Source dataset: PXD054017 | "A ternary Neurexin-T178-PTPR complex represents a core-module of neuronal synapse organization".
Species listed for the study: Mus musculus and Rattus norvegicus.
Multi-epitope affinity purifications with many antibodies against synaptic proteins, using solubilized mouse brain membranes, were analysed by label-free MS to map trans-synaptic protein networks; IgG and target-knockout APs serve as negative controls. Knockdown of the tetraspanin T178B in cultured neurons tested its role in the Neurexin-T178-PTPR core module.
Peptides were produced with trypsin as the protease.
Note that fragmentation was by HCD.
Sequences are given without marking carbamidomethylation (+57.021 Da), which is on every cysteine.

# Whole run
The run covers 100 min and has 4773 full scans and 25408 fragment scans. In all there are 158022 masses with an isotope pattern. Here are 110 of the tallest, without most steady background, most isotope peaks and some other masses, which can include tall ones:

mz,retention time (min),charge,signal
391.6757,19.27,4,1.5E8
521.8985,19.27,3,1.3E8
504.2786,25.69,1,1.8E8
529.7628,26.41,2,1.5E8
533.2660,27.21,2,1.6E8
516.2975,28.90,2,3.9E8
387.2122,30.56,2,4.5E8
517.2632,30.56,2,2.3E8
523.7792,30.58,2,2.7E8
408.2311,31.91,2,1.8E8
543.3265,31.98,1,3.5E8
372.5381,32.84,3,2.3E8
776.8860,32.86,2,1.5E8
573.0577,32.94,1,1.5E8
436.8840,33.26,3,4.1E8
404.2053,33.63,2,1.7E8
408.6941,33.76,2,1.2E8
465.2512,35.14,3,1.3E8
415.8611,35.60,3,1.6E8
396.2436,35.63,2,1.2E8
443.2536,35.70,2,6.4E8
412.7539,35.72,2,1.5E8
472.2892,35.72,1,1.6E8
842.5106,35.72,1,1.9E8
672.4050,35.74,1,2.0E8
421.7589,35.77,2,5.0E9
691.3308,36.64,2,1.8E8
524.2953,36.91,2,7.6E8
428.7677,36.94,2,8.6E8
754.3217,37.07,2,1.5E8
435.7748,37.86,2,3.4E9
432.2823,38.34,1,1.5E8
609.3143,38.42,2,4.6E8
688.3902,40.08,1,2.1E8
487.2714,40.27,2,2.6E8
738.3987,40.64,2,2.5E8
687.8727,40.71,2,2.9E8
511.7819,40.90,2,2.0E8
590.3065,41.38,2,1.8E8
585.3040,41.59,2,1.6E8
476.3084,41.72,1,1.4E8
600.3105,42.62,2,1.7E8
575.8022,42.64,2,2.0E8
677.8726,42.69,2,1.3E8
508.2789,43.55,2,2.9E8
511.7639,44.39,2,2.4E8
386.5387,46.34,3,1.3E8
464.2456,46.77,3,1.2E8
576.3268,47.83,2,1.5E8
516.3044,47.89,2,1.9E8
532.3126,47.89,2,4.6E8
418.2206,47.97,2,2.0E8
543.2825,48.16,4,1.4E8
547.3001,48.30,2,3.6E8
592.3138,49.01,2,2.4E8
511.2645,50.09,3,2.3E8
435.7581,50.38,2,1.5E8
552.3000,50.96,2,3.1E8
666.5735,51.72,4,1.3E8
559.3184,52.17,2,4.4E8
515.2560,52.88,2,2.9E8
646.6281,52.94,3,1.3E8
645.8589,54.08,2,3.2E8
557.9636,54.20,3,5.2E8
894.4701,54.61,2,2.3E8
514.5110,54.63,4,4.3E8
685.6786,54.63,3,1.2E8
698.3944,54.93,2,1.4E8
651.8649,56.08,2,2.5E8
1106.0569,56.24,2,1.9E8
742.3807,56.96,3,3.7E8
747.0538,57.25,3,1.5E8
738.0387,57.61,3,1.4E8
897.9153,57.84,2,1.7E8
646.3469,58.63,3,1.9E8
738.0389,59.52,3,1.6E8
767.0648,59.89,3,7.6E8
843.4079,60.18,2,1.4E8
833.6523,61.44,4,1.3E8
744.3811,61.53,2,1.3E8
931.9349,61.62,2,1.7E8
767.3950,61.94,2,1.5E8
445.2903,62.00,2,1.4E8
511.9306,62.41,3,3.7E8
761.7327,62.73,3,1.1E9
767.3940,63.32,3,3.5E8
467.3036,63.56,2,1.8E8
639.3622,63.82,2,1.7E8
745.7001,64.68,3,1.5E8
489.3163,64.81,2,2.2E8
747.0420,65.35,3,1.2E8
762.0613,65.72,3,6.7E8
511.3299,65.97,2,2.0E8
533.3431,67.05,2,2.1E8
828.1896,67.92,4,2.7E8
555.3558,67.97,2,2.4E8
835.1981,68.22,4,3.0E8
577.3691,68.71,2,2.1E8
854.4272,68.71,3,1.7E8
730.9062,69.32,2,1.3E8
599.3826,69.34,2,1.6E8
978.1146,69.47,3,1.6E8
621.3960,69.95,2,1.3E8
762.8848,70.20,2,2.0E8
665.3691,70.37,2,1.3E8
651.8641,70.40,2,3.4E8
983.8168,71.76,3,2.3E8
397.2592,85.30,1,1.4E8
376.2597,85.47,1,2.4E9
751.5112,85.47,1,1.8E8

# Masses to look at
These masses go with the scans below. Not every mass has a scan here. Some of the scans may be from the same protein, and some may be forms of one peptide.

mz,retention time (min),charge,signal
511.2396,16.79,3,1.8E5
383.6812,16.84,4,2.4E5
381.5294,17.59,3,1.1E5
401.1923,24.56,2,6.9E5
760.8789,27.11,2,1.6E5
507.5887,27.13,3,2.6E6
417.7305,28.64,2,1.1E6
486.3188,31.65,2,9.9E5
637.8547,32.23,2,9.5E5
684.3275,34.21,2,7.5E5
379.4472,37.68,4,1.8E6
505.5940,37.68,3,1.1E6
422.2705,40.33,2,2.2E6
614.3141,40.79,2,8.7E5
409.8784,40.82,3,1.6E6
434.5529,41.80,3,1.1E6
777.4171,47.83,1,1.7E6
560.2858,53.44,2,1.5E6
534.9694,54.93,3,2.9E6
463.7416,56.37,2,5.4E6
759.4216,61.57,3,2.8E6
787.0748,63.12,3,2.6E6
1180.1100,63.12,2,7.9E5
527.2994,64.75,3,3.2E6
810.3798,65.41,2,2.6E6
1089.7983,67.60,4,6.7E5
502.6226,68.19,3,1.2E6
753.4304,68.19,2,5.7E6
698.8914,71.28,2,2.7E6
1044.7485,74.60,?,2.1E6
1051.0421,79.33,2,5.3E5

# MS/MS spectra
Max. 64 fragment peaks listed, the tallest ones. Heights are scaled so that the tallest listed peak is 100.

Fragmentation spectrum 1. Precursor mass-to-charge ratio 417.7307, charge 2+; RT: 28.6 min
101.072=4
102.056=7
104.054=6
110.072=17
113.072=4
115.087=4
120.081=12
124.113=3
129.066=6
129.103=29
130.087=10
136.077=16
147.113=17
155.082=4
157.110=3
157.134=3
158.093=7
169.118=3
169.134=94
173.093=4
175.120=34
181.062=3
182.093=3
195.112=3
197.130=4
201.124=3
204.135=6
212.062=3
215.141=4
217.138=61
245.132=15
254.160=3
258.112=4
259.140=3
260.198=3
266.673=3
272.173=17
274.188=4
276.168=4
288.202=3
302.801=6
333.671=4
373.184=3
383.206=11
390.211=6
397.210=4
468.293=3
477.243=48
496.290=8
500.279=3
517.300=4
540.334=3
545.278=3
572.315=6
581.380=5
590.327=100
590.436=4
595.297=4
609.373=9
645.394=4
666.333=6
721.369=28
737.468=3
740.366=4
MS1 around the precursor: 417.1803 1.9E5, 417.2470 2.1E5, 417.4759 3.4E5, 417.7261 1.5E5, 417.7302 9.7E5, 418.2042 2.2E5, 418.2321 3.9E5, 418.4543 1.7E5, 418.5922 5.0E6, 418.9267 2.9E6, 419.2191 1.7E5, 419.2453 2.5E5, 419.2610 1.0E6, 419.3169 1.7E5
Candidate: LMISNTR
Confidence in the match: confident, 99%
Assignments: 104.05 = M immonium, 157.11 = y1-H2O, 158.09 = y1-NH3, 175.12 = y1, 201.12 = int IS, 217.14 = a2, 245.13 = b2, 259.14 = y2-NH3, 276.17 = y2, 373.18 = y3-NH3, 390.21 = y3, 477.24 = y4, 572.32 = y5-H2O, 590.33 = y5, 721.37 = y6
Looks chimeric with: RPEILKQEIK (3+), giving 147.11 = y1, 254.16 = b2, 260.20 = y2, 383.21 = b3, 496.29 = b4, 517.30 = y4, 609.37 = b5, 645.39 = y5, 737.47 = b6

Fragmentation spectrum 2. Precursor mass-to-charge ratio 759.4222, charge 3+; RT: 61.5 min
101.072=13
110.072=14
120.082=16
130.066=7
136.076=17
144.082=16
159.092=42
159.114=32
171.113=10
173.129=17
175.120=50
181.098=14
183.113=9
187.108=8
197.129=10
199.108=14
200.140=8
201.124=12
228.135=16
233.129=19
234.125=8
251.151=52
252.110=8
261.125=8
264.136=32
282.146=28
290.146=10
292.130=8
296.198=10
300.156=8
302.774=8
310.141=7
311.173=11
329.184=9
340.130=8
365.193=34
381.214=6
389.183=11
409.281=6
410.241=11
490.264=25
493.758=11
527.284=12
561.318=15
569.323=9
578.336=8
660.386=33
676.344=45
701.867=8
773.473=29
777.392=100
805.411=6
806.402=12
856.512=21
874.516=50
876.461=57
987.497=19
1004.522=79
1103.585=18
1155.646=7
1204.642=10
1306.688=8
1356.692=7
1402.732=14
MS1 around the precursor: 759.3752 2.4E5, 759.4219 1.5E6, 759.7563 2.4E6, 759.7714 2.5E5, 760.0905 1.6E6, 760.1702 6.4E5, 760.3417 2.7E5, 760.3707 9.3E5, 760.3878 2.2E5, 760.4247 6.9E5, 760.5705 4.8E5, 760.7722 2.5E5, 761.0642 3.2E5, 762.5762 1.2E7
Candidate: LHNPVVLTPTTVQVTWTVDR
Confidence in the match: confident, 99%
Assignments: 101.07 = Q immonium, 110.07 = H immonium, 159.09 = W immonium, 171.11 = int TP-CO, 173.13 = int TV-CO, 175.12 = y1, 181.10 = int TP-H2O, 183.11 = int TV-H2O, 197.13 = int PV, 199.11 = int TP, 200.14 = int VQ-CO, 201.12 = int TV, 228.14 = int VQ, 251.15 = b2, 252.11 = int HN, 282.15 = int TPT-H2O, 290.15 = y2, 296.20 = int PVV, 300.16 = int TPT, 311.17 = int NPV, 329.18 = int TVQ, 365.19 = b3, 389.18 = int TWT, 409.28 = int PVVL, 410.24 = int NPVV, 490.26 = y4, 493.76 = y8-H2O^2, 527.28 = int PTTVQ, 561.32 = b5, 578.34 = b11-H2O^2, 660.39 = b6, 676.34 = y5, 701.87 = y12^2, 773.47 = b7, 777.39 = y6, 856.51 = b8-H2O, 874.52 = b8, 876.46 = y7, 987.50 = y8-NH3, 1004.52 = y8, 1103.59 = y9, 1155.65 = b11-H2O, 1204.64 = y10, 1402.73 = y12

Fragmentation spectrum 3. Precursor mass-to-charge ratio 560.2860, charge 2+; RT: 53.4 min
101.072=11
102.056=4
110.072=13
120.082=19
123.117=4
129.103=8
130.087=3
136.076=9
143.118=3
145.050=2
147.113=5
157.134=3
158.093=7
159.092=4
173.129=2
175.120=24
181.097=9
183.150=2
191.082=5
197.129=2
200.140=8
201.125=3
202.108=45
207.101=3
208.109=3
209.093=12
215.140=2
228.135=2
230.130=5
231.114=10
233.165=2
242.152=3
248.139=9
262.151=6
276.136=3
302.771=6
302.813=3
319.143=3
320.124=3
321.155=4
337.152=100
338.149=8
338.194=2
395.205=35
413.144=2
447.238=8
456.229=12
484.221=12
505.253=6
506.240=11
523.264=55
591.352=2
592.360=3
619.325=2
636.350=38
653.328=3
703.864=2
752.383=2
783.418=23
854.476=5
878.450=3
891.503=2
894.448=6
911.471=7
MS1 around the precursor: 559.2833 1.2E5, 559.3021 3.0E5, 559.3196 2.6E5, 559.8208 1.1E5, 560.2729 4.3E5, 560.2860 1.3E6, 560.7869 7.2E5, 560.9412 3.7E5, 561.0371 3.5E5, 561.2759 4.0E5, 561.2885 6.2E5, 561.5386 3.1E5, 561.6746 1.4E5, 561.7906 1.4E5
Candidate: [Gln->pyro-Glu]-QPQFIQGYR
Confidence in the match: confident, 99%
Assignments: 101.07 = Q immonium, 120.08 = F immonium, 136.08 = Y immonium, 158.09 = y1-NH3, 175.12 = y1, 181.10 = a2, 191.08 = b2-H2O, 209.09 = b2, 242.15 = int IQ, 248.14 = int QF-CO, 276.14 = int QF, 319.14 = b3-H2O, 320.12 = b3-NH3, 321.16 = y2-NH3, 337.15 = b3, 395.21 = y3, 456.23 = a4, 484.22 = b4, 505.25 = y4-H2O, 506.24 = y4-NH3, 523.26 = y4, 619.33 = y5-NH3, 636.35 = y5, 783.42 = y6, 894.45 = y7-NH3, 911.47 = y7

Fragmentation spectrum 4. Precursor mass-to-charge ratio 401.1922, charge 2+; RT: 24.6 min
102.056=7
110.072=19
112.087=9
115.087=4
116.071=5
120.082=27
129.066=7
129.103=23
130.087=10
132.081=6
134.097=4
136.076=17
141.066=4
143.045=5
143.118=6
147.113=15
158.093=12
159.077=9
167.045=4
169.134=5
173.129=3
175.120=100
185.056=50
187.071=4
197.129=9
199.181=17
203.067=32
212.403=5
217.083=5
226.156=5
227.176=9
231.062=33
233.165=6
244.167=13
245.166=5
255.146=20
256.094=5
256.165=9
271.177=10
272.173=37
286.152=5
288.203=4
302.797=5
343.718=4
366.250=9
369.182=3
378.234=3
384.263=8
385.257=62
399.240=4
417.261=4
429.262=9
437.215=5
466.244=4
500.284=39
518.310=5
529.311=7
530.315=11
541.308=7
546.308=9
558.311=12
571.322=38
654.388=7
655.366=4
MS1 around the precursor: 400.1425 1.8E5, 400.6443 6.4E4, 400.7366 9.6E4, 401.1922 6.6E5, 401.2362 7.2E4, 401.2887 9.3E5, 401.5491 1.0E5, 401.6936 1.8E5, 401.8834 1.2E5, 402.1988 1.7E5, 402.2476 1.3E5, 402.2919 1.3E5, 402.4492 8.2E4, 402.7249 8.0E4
Candidate: DDADLPR
Confidence in the match: confident, 98%
Assignments: 112.09 = R-NH3 immonium, 158.09 = y1-NH3, 159.08 = int DA-CO, 175.12 = y1, 187.07 = int DA, 203.07 = a2, 231.06 = b2, 255.15 = y2-NH3, 272.17 = y2, 385.26 = y3, 500.28 = y4, 571.32 = y5

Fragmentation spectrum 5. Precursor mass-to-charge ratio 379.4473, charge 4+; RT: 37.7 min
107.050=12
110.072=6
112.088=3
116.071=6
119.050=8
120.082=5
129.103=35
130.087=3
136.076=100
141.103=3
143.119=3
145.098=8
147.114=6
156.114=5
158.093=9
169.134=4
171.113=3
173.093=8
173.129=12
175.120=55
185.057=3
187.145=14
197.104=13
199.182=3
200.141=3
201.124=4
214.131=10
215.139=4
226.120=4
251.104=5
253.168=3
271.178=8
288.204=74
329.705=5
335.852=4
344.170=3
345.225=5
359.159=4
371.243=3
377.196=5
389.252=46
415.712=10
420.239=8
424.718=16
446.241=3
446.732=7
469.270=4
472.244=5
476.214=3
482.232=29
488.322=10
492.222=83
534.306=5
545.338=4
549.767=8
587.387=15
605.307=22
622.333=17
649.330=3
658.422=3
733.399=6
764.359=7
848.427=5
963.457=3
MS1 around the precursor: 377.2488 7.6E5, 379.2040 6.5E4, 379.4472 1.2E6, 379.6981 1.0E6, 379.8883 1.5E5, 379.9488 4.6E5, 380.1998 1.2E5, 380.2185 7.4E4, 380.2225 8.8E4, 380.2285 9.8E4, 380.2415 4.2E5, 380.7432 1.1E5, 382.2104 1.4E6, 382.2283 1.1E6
Candidate: GRYDIKDDYTLR
Confidence in the match: confident, 99%
Assignments: 112.09 = R-NH3 immonium, 136.08 = Y immonium, 158.09 = y1-NH3, 175.12 = y1, 187.15 = int TL-CO, 197.10 = b2-NH3, 214.13 = b2, 215.14 = int TL, 271.18 = y2-NH3, 288.20 = y2, 359.16 = int KDD, 371.24 = y3-H2O, 377.20 = b3, 389.25 = y3, 415.71 = b7-H2O^2, 424.72 = b7^2, 446.73 = y7-H2O^2, 472.24 = int DIKD, 482.23 = b8^2, 492.22 = b4, 534.31 = y4-H2O, 605.31 = b5, 649.33 = y5-H2O, 733.40 = b6, 764.36 = y6-H2O, 848.43 = b7, 963.46 = b8

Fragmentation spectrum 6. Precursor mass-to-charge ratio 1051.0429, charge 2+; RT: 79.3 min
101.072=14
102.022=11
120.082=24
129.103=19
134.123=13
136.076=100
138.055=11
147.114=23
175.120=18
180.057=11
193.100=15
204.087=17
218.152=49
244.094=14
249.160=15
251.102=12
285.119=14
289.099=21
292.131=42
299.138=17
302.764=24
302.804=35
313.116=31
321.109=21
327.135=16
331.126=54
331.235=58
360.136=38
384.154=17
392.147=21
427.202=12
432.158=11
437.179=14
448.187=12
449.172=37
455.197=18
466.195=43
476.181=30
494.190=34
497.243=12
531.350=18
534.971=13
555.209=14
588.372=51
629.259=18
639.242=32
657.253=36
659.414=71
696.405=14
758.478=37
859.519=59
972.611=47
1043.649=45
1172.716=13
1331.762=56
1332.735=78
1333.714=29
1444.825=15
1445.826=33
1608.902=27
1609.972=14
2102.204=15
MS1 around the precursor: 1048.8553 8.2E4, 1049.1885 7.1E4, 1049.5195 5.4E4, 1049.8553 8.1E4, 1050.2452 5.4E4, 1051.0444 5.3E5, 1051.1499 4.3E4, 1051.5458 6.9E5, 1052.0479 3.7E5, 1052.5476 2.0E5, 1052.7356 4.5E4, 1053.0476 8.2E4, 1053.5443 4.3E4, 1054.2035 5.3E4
Candidate: SDAGYYICQALTVAGSILAK
Confidence in the match: confident, 99%
Assignments: 101.07 = Q immonium, 129.10 = y1-H2O, 136.08 = Y immonium, 147.11 = y1, 218.15 = y2, 244.09 = int DAG, 289.10 = int CQ, 292.13 = int AGY, 299.14 = int YY-CO, 313.12 = b4-H2O, 327.14 = int YY, 331.13 = b4, 331.24 = y3, 360.14 = int CQA, 384.15 = int GYY, 455.20 = int AGYY, 466.20 = a5, 476.18 = b5-H2O, 494.19 = b5, 497.24 = int GYYI, 531.35 = y5, 588.37 = y6, 629.26 = a6, 639.24 = b6-H2O, 657.25 = b6, 659.41 = y7, 758.48 = y8, 859.52 = y9, 972.61 = y10, 1043.65 = y11, 1444.83 = y14

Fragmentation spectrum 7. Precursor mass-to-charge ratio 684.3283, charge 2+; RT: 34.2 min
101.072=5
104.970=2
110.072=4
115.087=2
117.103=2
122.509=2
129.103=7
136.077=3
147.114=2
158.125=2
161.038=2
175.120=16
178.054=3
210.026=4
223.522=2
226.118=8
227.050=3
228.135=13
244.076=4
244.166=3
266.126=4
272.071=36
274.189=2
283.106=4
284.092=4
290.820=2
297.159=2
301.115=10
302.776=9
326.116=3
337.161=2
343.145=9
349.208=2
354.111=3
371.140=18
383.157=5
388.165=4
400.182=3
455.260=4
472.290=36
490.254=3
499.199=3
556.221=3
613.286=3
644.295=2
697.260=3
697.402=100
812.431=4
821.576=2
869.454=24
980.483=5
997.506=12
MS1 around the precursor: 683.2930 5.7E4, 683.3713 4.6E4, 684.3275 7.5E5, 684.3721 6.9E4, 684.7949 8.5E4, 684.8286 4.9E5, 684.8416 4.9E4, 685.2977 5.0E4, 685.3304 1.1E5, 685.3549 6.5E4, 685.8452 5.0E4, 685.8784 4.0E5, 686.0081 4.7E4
Candidate: CQ[Ammonia-loss]VQGDPQPTVR
Confidence in the match: likely, 75%
Assignments: 101.07 = Q immonium, 175.12 = y1, 226.12 = int PQ, 228.14 = int VQ, 244.08 = a2, 272.07 = b2, 274.19 = y2, 301.12 = int QGD, 343.15 = a3, 349.21 = y6^2, 354.11 = b3-NH3, 371.14 = b3, 400.18 = int VQGD, 455.26 = y4-NH3, 472.29 = y4, 490.25 = y9-H2O^2, 499.20 = b4, 556.22 = b5, 697.40 = y6, 812.43 = y7, 869.45 = y8, 980.48 = y9-NH3, 997.51 = y9

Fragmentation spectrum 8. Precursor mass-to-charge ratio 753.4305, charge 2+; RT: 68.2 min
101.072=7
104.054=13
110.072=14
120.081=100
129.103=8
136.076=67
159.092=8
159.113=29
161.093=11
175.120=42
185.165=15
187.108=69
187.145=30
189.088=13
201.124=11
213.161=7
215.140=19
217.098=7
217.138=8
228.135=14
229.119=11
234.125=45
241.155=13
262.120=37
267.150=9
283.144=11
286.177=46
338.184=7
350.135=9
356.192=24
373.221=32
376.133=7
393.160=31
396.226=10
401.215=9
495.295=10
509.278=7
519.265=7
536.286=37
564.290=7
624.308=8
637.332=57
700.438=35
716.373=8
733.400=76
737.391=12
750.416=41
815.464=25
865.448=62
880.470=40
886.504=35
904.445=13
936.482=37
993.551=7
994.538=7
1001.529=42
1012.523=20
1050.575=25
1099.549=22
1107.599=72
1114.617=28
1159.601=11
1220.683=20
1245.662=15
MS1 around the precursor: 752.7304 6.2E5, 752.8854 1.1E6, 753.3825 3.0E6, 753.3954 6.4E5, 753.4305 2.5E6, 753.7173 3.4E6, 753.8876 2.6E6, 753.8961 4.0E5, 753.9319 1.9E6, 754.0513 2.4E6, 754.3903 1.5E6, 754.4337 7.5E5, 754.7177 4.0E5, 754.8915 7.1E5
Candidate: SVVIGGLFPGIQYR
Confidence in the match: confident, 99%
Assignments: 101.07 = Q immonium, 120.08 = F immonium, 136.08 = Y immonium, 159.11 = a2, 175.12 = y1, 187.11 = b2, 228.14 = int IGG, 286.18 = b3, 338.18 = y2, 396.23 = int PGIQ, 495.30 = b6-H2O, 716.37 = y6-NH3, 733.40 = y6, 880.47 = y7, 993.55 = y8, 1050.58 = y9, 1107.60 = y10, 1220.68 = y11
Looks chimeric with: TSLGQHLQFFYADLTYPTR (3+), giving 189.09 = b2, 373.22 = y3, 536.29 = y4, 624.31 = b6, 637.33 = y5, 737.39 = b7, 750.42 = y6, 865.45 = y7, 936.48 = y8, 1012.52 = b9, 1099.55 = y9, 1159.60 = b10

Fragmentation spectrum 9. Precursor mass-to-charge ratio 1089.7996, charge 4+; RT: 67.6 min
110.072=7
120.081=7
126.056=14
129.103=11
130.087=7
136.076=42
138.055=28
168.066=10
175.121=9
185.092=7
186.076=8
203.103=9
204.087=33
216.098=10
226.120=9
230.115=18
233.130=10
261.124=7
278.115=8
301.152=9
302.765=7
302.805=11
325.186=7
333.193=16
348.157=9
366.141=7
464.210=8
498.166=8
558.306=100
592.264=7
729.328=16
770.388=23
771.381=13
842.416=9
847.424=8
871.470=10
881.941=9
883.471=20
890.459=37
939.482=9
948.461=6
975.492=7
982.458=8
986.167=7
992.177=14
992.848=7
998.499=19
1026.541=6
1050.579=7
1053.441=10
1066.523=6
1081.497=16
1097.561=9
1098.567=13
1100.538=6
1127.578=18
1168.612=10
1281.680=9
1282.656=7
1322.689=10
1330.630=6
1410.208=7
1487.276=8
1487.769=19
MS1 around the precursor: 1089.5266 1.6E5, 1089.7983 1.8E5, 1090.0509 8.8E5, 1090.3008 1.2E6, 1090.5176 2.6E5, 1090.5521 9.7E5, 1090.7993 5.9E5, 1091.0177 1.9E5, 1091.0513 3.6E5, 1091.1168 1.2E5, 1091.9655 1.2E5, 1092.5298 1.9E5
Candidate: TTYNSSSQITQATPYATTQILHSNSIHELAVDLPDPQWK
Confidence in the match: probable, 90%
Assignments: 110.07 = H immonium, 129.10 = y1-H2O, 130.09 = y1-NH3, 136.08 = Y immonium, 185.09 = b2-H2O, 203.10 = b2, 301.15 = int TQA, 333.19 = y2, 348.16 = b3-H2O, 558.31 = y4, 770.39 = y6, 883.47 = y7, 982.46 = b9, 998.50 = y8, 1097.56 = y9, 1168.61 = y10, 1281.68 = y11, 1487.28 = y26^2, 1487.77 = y26^2 iso1

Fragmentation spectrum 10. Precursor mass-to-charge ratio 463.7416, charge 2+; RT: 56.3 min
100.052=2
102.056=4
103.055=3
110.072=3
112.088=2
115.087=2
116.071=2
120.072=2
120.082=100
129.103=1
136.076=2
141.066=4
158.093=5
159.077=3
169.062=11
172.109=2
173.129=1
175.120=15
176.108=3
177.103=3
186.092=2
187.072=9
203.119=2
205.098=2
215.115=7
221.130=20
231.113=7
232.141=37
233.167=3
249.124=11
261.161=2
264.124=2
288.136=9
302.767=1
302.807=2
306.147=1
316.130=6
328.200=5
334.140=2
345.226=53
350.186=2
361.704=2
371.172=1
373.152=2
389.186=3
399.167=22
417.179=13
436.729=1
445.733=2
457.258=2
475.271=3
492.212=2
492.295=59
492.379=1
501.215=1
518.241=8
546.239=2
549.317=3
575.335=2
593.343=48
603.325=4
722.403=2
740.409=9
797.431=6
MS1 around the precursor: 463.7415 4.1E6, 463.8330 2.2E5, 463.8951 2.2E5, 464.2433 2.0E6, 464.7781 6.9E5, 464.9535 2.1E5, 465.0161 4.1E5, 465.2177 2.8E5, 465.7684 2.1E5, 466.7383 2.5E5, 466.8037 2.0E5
Candidate: EGFTFLGR
Confidence in the match: confident, 99%
Assignments: 102.06 = a1, 112.09 = R-NH3 immonium, 120.08 = F immonium, 158.09 = y1-NH3, 159.08 = a2, 169.06 = b2-H2O, 175.12 = y1, 177.10 = int GF-CO, 187.07 = b2, 205.10 = int GF, 215.12 = y2-NH3, 221.13 = int FT-CO, 231.11 = int FT-H2O, 232.14 = y2, 233.17 = int FL-CO, 249.12 = int FT, 261.16 = int FL, 306.15 = a3, 316.13 = b3-H2O, 328.20 = y3-NH3, 334.14 = b3, 345.23 = y3, 361.70 = y6-H2O^2, 417.18 = b4-H2O, 475.27 = y4-NH3, 492.30 = y4, 575.34 = y5-H2O, 593.34 = y5, 722.40 = y6-H2O, 740.41 = y6, 797.43 = y7

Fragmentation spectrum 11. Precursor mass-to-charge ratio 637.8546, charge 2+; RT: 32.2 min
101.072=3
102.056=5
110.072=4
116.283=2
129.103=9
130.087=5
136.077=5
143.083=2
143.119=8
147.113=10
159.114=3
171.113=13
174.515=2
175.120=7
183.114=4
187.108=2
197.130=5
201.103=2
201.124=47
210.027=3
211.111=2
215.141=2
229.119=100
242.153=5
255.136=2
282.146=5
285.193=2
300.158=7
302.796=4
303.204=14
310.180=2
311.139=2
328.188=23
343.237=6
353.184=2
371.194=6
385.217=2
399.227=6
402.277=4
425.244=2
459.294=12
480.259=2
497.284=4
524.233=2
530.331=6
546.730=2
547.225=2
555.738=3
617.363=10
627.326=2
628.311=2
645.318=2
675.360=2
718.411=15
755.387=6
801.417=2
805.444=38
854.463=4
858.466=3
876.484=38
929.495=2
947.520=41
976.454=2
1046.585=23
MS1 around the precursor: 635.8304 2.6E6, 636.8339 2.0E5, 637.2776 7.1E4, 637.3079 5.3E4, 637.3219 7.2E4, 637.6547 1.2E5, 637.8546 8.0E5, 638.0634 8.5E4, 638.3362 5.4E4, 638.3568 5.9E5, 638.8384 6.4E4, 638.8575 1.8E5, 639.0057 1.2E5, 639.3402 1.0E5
Candidate: VEVAASTSAGVGVK
Confidence in the match: confident, 99%
Assignments: 102.06 = E immonium, 129.10 = y1-H2O, 130.09 = y1-NH3, 143.08 = int AA, 143.12 = int VA-CO, 147.11 = y1, 171.11 = int VA, 201.12 = a2, 211.11 = b2-H2O, 229.12 = b2, 242.15 = int VAA, 282.15 = int EVA-H2O, 285.19 = y3-H2O, 300.16 = int EVA, 303.20 = y3, 310.18 = b3-H2O, 328.19 = b3, 371.19 = int EVAA, 399.23 = b4, 402.28 = y4, 459.29 = y5, 530.33 = y6, 617.36 = y7, 718.41 = y8, 805.44 = y9, 858.47 = y10-H2O, 876.48 = y10, 947.52 = y11, 1046.59 = y12

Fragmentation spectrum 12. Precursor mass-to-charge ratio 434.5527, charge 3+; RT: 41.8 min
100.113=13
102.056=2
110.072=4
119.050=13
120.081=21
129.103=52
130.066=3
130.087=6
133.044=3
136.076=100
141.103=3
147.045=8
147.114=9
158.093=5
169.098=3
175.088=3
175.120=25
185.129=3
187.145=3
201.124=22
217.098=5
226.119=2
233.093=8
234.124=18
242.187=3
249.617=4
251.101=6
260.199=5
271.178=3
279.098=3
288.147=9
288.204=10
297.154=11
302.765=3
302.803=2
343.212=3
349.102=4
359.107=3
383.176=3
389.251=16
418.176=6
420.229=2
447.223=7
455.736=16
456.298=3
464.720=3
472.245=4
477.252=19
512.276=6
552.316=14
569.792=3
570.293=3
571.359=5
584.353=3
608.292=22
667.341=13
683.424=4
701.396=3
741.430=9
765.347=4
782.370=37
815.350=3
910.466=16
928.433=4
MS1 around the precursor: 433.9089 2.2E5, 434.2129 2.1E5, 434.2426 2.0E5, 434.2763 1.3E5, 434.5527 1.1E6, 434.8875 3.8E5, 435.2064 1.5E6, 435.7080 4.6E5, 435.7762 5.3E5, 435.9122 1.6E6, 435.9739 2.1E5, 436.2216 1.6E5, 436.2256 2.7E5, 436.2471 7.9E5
Compared with scan 5, the neutral mass is about 213.12 Da lighter. Recurring here: that scan's y1, y2 and y3. Moved by the same mass: that scan's b4 to 279.10 (b2 here).
Candidate: YDIKDDYTLR
Confidence in the match: confident, 99%
Assignments: 136.08 = Y immonium, 158.09 = y1-NH3, 175.12 = y1, 242.19 = int IK, 251.10 = a2, 271.18 = y2-NH3, 279.10 = b2, 288.20 = y2, 383.18 = y6-NH3^2, 389.25 = y3, 447.22 = y7-NH3^2, 455.74 = y7^2, 472.25 = int DIKD, 512.28 = y8^2, 552.32 = y4, 569.79 = y9^2, 570.29 = y9^2 iso1, 667.34 = y5, 765.35 = y6-NH3, 782.37 = y6, 910.47 = y7

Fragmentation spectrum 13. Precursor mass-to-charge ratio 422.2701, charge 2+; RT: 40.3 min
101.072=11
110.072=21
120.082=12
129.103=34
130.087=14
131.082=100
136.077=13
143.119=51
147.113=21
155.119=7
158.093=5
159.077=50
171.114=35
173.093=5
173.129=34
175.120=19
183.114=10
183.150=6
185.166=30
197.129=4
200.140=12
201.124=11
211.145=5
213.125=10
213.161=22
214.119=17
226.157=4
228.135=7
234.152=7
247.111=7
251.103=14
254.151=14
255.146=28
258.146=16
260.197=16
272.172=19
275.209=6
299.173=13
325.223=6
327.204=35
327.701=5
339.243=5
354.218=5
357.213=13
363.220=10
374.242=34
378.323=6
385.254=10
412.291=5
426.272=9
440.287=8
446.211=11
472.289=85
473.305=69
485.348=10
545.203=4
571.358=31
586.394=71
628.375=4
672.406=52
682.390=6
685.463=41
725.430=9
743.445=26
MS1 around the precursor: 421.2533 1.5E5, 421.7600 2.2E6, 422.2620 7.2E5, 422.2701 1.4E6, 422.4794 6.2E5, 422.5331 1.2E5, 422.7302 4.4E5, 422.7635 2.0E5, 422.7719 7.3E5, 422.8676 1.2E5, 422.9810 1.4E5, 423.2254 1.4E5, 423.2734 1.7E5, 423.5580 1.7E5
Candidate: SAVLVNLK
Confidence in the match: confident, 99%
Assignments: 129.10 = y1-H2O, 130.09 = y1-NH3, 131.08 = a2, 147.11 = y1, 159.08 = b2, 258.15 = b3, 260.20 = y2, 327.20 = int LVN, 357.21 = y3-NH3, 374.24 = y3, 426.27 = int VLVN, 440.29 = int LVNL, 473.31 = y4, 586.39 = y5, 685.46 = y6
Looks chimeric with: VATVSLPR (2+), giving 171.11 = b2, 175.12 = y1, 272.17 = y2, 472.29 = y4, 571.36 = y5, 672.41 = y6, 743.45 = y7

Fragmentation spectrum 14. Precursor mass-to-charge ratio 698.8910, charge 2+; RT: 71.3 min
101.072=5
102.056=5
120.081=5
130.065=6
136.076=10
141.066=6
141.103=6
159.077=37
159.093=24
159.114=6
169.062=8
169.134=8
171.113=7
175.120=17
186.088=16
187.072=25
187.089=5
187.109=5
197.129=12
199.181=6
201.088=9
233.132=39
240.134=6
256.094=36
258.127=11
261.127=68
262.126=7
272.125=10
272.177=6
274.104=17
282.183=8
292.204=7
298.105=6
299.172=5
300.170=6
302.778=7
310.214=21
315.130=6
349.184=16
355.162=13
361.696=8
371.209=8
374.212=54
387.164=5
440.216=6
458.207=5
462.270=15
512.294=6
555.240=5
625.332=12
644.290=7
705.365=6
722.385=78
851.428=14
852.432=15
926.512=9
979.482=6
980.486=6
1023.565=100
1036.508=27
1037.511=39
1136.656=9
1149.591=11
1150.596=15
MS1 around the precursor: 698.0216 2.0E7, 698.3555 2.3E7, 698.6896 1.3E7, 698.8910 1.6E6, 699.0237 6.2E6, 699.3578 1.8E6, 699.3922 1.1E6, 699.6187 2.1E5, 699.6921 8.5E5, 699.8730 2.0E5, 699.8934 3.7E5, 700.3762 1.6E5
Candidate: M[Oxidation]LLPSGSLFFLR
Confidence in the match: probable, 90%
Assignments: 120.08 = F immonium, 175.12 = y1, 197.13 = b2-CH4SO, 233.13 = a2, 261.13 = b2, 310.21 = b3-CH4SO, 374.21 = b3, 926.51 = y8, 1023.57 = y9, 1136.66 = y10
Looks chimeric with: DASVAEAWLLGQEPYLSSR (3+), giving 187.07 = b2, 274.10 = b3, 349.18 = y3, 462.27 = y4, 625.33 = y5, 644.29 = b7, 722.39 = y6, 851.43 = y7, 979.48 = y8, 1036.51 = y9, 1149.59 = y10

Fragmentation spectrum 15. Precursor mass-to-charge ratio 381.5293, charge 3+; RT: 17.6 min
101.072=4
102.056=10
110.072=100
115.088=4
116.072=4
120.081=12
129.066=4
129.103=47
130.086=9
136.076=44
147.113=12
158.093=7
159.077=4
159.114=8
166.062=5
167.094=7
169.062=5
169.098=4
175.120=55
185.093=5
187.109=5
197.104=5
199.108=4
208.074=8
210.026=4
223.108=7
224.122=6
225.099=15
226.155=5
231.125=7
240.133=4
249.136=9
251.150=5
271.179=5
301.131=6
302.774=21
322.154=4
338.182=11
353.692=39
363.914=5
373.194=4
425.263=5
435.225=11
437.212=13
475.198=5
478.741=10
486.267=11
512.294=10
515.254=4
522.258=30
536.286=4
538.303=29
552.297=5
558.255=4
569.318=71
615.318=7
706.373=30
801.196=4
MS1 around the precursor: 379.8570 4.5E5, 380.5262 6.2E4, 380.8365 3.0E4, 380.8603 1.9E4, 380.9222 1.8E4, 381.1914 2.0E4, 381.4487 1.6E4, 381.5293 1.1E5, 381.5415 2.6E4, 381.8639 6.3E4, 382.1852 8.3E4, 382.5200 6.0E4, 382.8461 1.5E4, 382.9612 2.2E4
Candidate: VSSYHGSLHR
Confidence in the match: confident, 99%
Assignments: 110.07 = H immonium, 136.08 = Y immonium, 158.09 = y1-NH3, 159.11 = a2, 169.10 = b2-H2O, 175.12 = y1, 187.11 = b2, 251.15 = int LH, 301.13 = int YH, 338.18 = int SLH, 353.69 = y6^2, 425.26 = y3, 435.23 = y7^2, 475.20 = int SSYH, 478.74 = y8^2, 512.29 = y4, 522.26 = y9^2, 552.30 = y5-NH3, 569.32 = y5, 706.37 = y6

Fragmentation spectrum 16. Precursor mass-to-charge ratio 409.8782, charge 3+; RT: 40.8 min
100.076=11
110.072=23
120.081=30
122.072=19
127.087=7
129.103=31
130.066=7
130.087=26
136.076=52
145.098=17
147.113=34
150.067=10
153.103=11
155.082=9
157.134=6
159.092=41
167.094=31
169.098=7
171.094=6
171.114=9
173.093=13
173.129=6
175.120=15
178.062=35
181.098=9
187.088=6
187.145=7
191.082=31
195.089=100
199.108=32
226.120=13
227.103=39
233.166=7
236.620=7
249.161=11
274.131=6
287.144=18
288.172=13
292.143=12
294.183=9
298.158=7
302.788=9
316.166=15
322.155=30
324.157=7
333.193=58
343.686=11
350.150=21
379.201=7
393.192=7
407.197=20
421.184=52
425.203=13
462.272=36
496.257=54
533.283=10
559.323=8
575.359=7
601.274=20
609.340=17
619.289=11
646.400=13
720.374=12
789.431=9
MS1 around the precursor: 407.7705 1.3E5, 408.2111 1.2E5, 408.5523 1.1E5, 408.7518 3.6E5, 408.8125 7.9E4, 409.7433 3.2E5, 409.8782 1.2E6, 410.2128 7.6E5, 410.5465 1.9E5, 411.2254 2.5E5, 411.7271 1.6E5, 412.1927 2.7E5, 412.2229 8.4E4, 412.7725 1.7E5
Candidate: GHPEPTIYWK
Confidence in the match: confident, 99%
Assignments: 110.07 = H immonium, 129.10 = y1-H2O, 130.09 = y1-NH3, 136.08 = Y immonium, 147.11 = y1, 159.09 = W immonium, 167.09 = a2, 171.11 = int PT-CO, 181.10 = int PT-H2O, 195.09 = b2, 199.11 = int PT, 227.10 = int PE, 274.13 = b3-H2O, 292.14 = b3, 316.17 = y2-NH3, 322.16 = int YW-CO, 324.16 = int PEP, 333.19 = y2, 350.15 = int YW, 393.19 = a4, 421.18 = b4, 425.20 = int PEPT, 496.26 = y3, 601.27 = b6-H2O, 609.34 = y4, 619.29 = b6, 789.43 = y6-H2O

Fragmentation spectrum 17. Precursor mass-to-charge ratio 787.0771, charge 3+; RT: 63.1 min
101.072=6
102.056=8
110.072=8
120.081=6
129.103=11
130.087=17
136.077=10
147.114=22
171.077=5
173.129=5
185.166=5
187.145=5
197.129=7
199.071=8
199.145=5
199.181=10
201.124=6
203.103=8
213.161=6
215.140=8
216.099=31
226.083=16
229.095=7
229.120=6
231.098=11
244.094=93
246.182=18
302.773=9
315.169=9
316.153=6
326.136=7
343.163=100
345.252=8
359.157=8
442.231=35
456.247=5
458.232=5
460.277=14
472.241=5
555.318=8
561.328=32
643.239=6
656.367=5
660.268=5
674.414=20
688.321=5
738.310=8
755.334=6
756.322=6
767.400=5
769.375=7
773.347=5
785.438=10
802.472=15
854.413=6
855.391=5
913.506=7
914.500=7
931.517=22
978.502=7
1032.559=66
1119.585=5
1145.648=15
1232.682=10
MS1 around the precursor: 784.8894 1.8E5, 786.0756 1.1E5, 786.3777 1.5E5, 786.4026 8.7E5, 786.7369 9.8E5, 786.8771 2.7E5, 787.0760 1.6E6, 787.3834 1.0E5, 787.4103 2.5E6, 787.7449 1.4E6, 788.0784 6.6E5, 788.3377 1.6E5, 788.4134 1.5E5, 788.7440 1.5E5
Candidate: NEVVITENNNSITEQITDVVK
Confidence in the match: confident, 99%
Assignments: 101.07 = Q immonium, 102.06 = E immonium, 129.10 = y1-H2O, 130.09 = y1-NH3, 147.11 = y1, 173.13 = y3^2, 185.17 = int VI-CO, 187.15 = int IT-CO, 197.13 = int IT-H2O, 199.15 = int VV, 201.12 = int SI, 203.10 = int TE-CO, 213.16 = int VI, 215.14 = int IT, 216.10 = a2, 226.08 = b2-H2O, 229.10 = int NN, 229.12 = int EV, 231.10 = int TE, 244.09 = b2, 246.18 = y2, 315.17 = a3, 316.15 = int TDV, 326.14 = b3-NH3, 343.16 = b3, 345.25 = y3, 359.16 = int TEQ, 442.23 = b4, 460.28 = y4, 472.24 = int ITEQ, 555.32 = b5, 561.33 = y5, 656.37 = b6, 674.41 = y6, 767.40 = b7-H2O, 785.44 = y7-NH3, 802.47 = y7, 913.51 = y8-H2O, 931.52 = y8, 1032.56 = y9, 1145.65 = y10, 1232.68 = y11

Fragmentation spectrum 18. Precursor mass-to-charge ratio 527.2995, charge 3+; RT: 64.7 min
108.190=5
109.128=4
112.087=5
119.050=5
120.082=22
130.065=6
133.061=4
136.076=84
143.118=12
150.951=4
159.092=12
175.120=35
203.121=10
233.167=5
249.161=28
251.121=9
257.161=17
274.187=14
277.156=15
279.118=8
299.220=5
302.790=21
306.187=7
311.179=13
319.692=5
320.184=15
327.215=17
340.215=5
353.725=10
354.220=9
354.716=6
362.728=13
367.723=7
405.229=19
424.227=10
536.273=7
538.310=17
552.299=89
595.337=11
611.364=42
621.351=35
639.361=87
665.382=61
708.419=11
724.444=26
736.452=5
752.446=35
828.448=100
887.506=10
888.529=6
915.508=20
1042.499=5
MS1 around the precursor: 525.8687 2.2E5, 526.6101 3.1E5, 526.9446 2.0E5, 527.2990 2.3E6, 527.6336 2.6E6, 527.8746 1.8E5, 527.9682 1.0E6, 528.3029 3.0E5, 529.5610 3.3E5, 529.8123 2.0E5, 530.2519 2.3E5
Candidate: GLRPNTIYLFMVR
Confidence in the match: confident, 99%
Assignments: 112.09 = R-NH3 immonium, 120.08 = F immonium, 136.08 = Y immonium, 143.12 = a2, 175.12 = y1, 203.12 = y3^2, 249.16 = int IY-CO, 251.12 = int FM-CO, 257.16 = y2-NH3, 274.19 = y2, 277.16 = int IY, 279.12 = int FM, 299.22 = a3, 311.18 = b6-H2O^2, 320.18 = b6^2, 327.22 = b3, 367.72 = b7-H2O^2, 405.23 = y3, 424.23 = int YLF, 538.31 = b5, 552.30 = y4, 611.36 = a6, 621.35 = b6-H2O, 639.36 = b6, 665.38 = y5, 752.45 = b7, 828.45 = y6, 915.51 = b8

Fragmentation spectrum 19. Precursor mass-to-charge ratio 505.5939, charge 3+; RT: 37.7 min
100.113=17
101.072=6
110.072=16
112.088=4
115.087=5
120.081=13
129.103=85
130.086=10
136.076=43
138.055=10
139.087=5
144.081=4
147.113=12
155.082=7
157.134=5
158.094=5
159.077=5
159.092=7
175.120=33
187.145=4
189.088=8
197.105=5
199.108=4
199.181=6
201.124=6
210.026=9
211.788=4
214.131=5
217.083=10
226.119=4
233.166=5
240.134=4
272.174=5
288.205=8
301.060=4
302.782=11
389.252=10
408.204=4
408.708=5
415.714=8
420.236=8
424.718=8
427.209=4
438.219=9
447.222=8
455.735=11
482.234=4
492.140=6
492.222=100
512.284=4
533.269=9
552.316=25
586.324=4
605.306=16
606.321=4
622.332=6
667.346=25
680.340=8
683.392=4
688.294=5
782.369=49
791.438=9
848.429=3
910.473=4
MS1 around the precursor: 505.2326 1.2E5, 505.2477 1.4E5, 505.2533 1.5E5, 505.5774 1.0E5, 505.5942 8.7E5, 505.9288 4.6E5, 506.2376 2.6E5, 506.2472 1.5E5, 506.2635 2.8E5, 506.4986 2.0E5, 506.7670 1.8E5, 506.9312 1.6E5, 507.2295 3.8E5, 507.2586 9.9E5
The same neutral mass as scan 5, at another charge and at about the same time. Recurring here: scan 5's b4, b5, b7, b7^2, b8^2, y1, y2 and y3.
Candidate: GRYDIKDDYTLR
Confidence in the match: confident, 99%
Assignments: 112.09 = R-NH3 immonium, 136.08 = Y immonium, 158.09 = y1-NH3, 175.12 = y1, 197.11 = b2-NH3, 214.13 = b2, 288.21 = y2, 389.25 = y3, 415.71 = b7-H2O^2, 424.72 = b7^2, 447.22 = y7-NH3^2, 455.74 = y7^2, 482.23 = b8^2, 492.22 = b4, 512.28 = y8^2, 552.32 = y4, 605.31 = b5, 667.35 = y5, 782.37 = y6, 848.43 = b7, 910.47 = y7

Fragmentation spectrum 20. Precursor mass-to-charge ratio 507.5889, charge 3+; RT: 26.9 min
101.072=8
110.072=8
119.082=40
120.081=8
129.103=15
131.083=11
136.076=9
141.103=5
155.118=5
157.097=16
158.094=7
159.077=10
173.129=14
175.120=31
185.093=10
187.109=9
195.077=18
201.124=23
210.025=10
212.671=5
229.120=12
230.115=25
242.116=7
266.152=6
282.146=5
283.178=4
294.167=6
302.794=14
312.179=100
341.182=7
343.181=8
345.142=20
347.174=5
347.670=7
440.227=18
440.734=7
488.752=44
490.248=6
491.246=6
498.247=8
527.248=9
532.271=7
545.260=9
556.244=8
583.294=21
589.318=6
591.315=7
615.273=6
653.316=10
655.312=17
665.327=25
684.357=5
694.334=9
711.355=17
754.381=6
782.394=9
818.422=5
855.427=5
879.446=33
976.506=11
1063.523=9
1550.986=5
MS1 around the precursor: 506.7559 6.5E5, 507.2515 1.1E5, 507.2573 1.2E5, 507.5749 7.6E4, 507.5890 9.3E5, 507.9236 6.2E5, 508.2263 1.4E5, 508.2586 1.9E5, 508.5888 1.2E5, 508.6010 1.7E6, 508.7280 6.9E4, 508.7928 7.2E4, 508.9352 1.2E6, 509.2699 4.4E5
Candidate: TQDISPPAQGVDHR
Confidence in the match: confident, 99%
Assignments: 101.07 = Q immonium, 110.07 = H immonium, 129.10 = int GV-CO, 157.10 = int GV, 158.09 = y1-NH3, 173.13 = int IS-CO, 175.12 = y1, 185.09 = int SP, 201.12 = int IS, 229.12 = int DI, 230.12 = b2, 266.15 = int PPA, 282.15 = int SPP, 294.17 = y2-H2O, 312.18 = y2, 345.14 = b3, 347.17 = y6-H2O^2, 347.67 = y6-NH3^2, 440.23 = y8^2, 488.75 = y9^2, 527.25 = b5-H2O, 532.27 = y10^2, 545.26 = b5, 583.29 = y5, 694.33 = y6-NH3, 711.36 = y6, 782.39 = y7, 879.45 = y8, 976.51 = y9, 1063.52 = y10

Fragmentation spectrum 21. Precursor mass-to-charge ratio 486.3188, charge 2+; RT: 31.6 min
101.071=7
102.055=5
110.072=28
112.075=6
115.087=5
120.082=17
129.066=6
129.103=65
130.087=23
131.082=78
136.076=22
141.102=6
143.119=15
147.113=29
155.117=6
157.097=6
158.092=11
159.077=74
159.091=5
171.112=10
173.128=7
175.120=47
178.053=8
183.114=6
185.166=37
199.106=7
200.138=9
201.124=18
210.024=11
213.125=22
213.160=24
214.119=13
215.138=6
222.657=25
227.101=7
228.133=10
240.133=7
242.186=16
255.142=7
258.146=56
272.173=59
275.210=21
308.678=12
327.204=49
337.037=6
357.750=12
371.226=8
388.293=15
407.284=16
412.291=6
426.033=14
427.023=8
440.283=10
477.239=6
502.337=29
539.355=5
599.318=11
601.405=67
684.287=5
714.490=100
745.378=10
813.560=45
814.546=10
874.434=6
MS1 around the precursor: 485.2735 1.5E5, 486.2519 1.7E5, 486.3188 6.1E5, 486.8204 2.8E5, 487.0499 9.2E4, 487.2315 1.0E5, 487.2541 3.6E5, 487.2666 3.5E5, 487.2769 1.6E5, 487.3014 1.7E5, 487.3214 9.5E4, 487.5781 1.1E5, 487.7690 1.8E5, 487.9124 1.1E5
Against scan 13, the neutral mass is about 128.10 Da heavier. Shared peaks include scan 13's b2, b3 and y1. Shifted by that mass: scan 13's y2 to 388.29 (y3 here), y3 to 502.34 (y4 here), y4 to 601.41 (y5 here), y5 to 714.49 (y6 here), y6 to 813.56 (y7 here).
Candidate: SAVLVNLKK
Confidence in the match: confident, 99%
Assignments: 129.10 = y1-H2O, 130.09 = y1-NH3, 131.08 = a2, 143.12 = int AV-CO, 147.11 = y1, 159.08 = b2, 171.11 = int AV, 185.17 = int VL-CO, 200.14 = int NL-CO, 213.16 = int VL, 214.12 = int VN, 228.13 = int NL, 240.13 = b3-H2O, 242.19 = int LK, 258.15 = b3, 275.21 = y2, 327.20 = int LVN, 357.75 = y6^2, 388.29 = y3, 407.28 = y7^2, 502.34 = y4, 601.41 = y5, 714.49 = y6, 813.56 = y7

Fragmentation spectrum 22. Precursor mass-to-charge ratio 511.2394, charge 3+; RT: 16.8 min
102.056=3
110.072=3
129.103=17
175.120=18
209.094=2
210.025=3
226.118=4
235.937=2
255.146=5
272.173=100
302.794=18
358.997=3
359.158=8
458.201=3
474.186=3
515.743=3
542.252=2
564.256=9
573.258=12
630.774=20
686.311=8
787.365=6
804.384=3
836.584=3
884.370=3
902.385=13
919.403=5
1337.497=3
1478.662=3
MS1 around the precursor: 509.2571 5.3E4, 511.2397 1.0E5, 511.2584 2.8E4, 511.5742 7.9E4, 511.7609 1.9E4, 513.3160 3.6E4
Candidate: DGERVETDKDDPR
Confidence in the match: confident, 99%
Assignments: 102.06 = E immonium, 175.12 = y1, 255.15 = y2-NH3, 272.17 = y2, 359.16 = int DKD, 458.20 = b4, 474.19 = int DKDD, 515.74 = b9^2, 564.26 = b10-H2O^2, 573.26 = b10^2, 630.77 = b11^2, 686.31 = b6, 787.37 = b7, 884.37 = b8-H2O, 902.39 = b8

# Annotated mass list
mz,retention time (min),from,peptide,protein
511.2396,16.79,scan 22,DGERVETDKDDPR,Robo2
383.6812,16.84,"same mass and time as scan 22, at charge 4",DGERVETDKDDPR,Robo2
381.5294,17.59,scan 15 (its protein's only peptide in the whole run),VSSYHGSLHR,Fzd3 (rests on one peptide)
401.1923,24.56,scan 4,DDADLPR,Robo2
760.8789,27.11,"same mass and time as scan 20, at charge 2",TQDISPPAQGVDHR,Robo2
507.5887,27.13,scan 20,TQDISPPAQGVDHR,Robo2
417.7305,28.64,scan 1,LMISNTR,Robo2
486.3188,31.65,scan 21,SAVLVNLKK,Robo2
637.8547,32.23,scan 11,VEVAASTSAGVGVK,Robo2
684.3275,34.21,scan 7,CQ[Ammonia-loss]VQGDPQPTVR (uncertain),"Robo2, if the peptide is right"
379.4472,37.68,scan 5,GRYDIKDDYTLR,Robo2
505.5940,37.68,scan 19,GRYDIKDDYTLR,Robo2
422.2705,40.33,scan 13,SAVLVNLK,Robo2
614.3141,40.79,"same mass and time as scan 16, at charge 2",GHPEPTIYWK,Robo2
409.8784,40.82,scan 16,GHPEPTIYWK,Robo2
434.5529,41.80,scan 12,YDIKDDYTLR,Robo2
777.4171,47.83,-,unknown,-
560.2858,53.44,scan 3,[Gln->pyro-Glu]-QPQFIQGYR,Robo2
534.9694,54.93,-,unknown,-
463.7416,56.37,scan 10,EGFTFLGR,Robo2
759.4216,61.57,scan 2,LHNPVVLTPTTVQVTWTVDR,Robo2
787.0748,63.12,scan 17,NEVVITENNNSITEQITDVVK,Robo2
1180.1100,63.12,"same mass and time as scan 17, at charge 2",NEVVITENNNSITEQITDVVK,Robo2
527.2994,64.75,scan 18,GLRPNTIYLFMVR,Robo2
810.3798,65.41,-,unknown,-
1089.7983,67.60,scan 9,TTYNSSSQITQATPYATTQILHSNSIHELAVDLPDPQWK,Robo2
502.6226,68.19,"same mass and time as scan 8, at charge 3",SVVIGGLFPGIQYR,Robo2
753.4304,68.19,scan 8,SVVIGGLFPGIQYR,Robo2
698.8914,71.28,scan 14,M[Oxidation]LLPSGSLFFLR,Robo2 (or a close relative)
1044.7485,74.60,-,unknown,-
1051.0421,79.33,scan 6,SDAGYYICQALTVAGSILAK,Robo2

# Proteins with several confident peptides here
- Scans 1, 2, 3, 4, 5, 6, 8, 9, 10, 11, 12, 13, 14, 16, 17, 18, 19, 20, 21 and 22: 19 peptides of Roundabout homolog 2 (Robo2, Q7TPD3, Mus musculus). These scans cover residues 67-79, 83-94, 159-168, 188-194, 261-279, 388-407, 458-465, 588-600, 619-632, 645-673, 700-708, 802-829, 841-861 and 987-1025 of its 1470 residues. 1 of the peptides could also come from a close relative. Scan 7 may belong here too.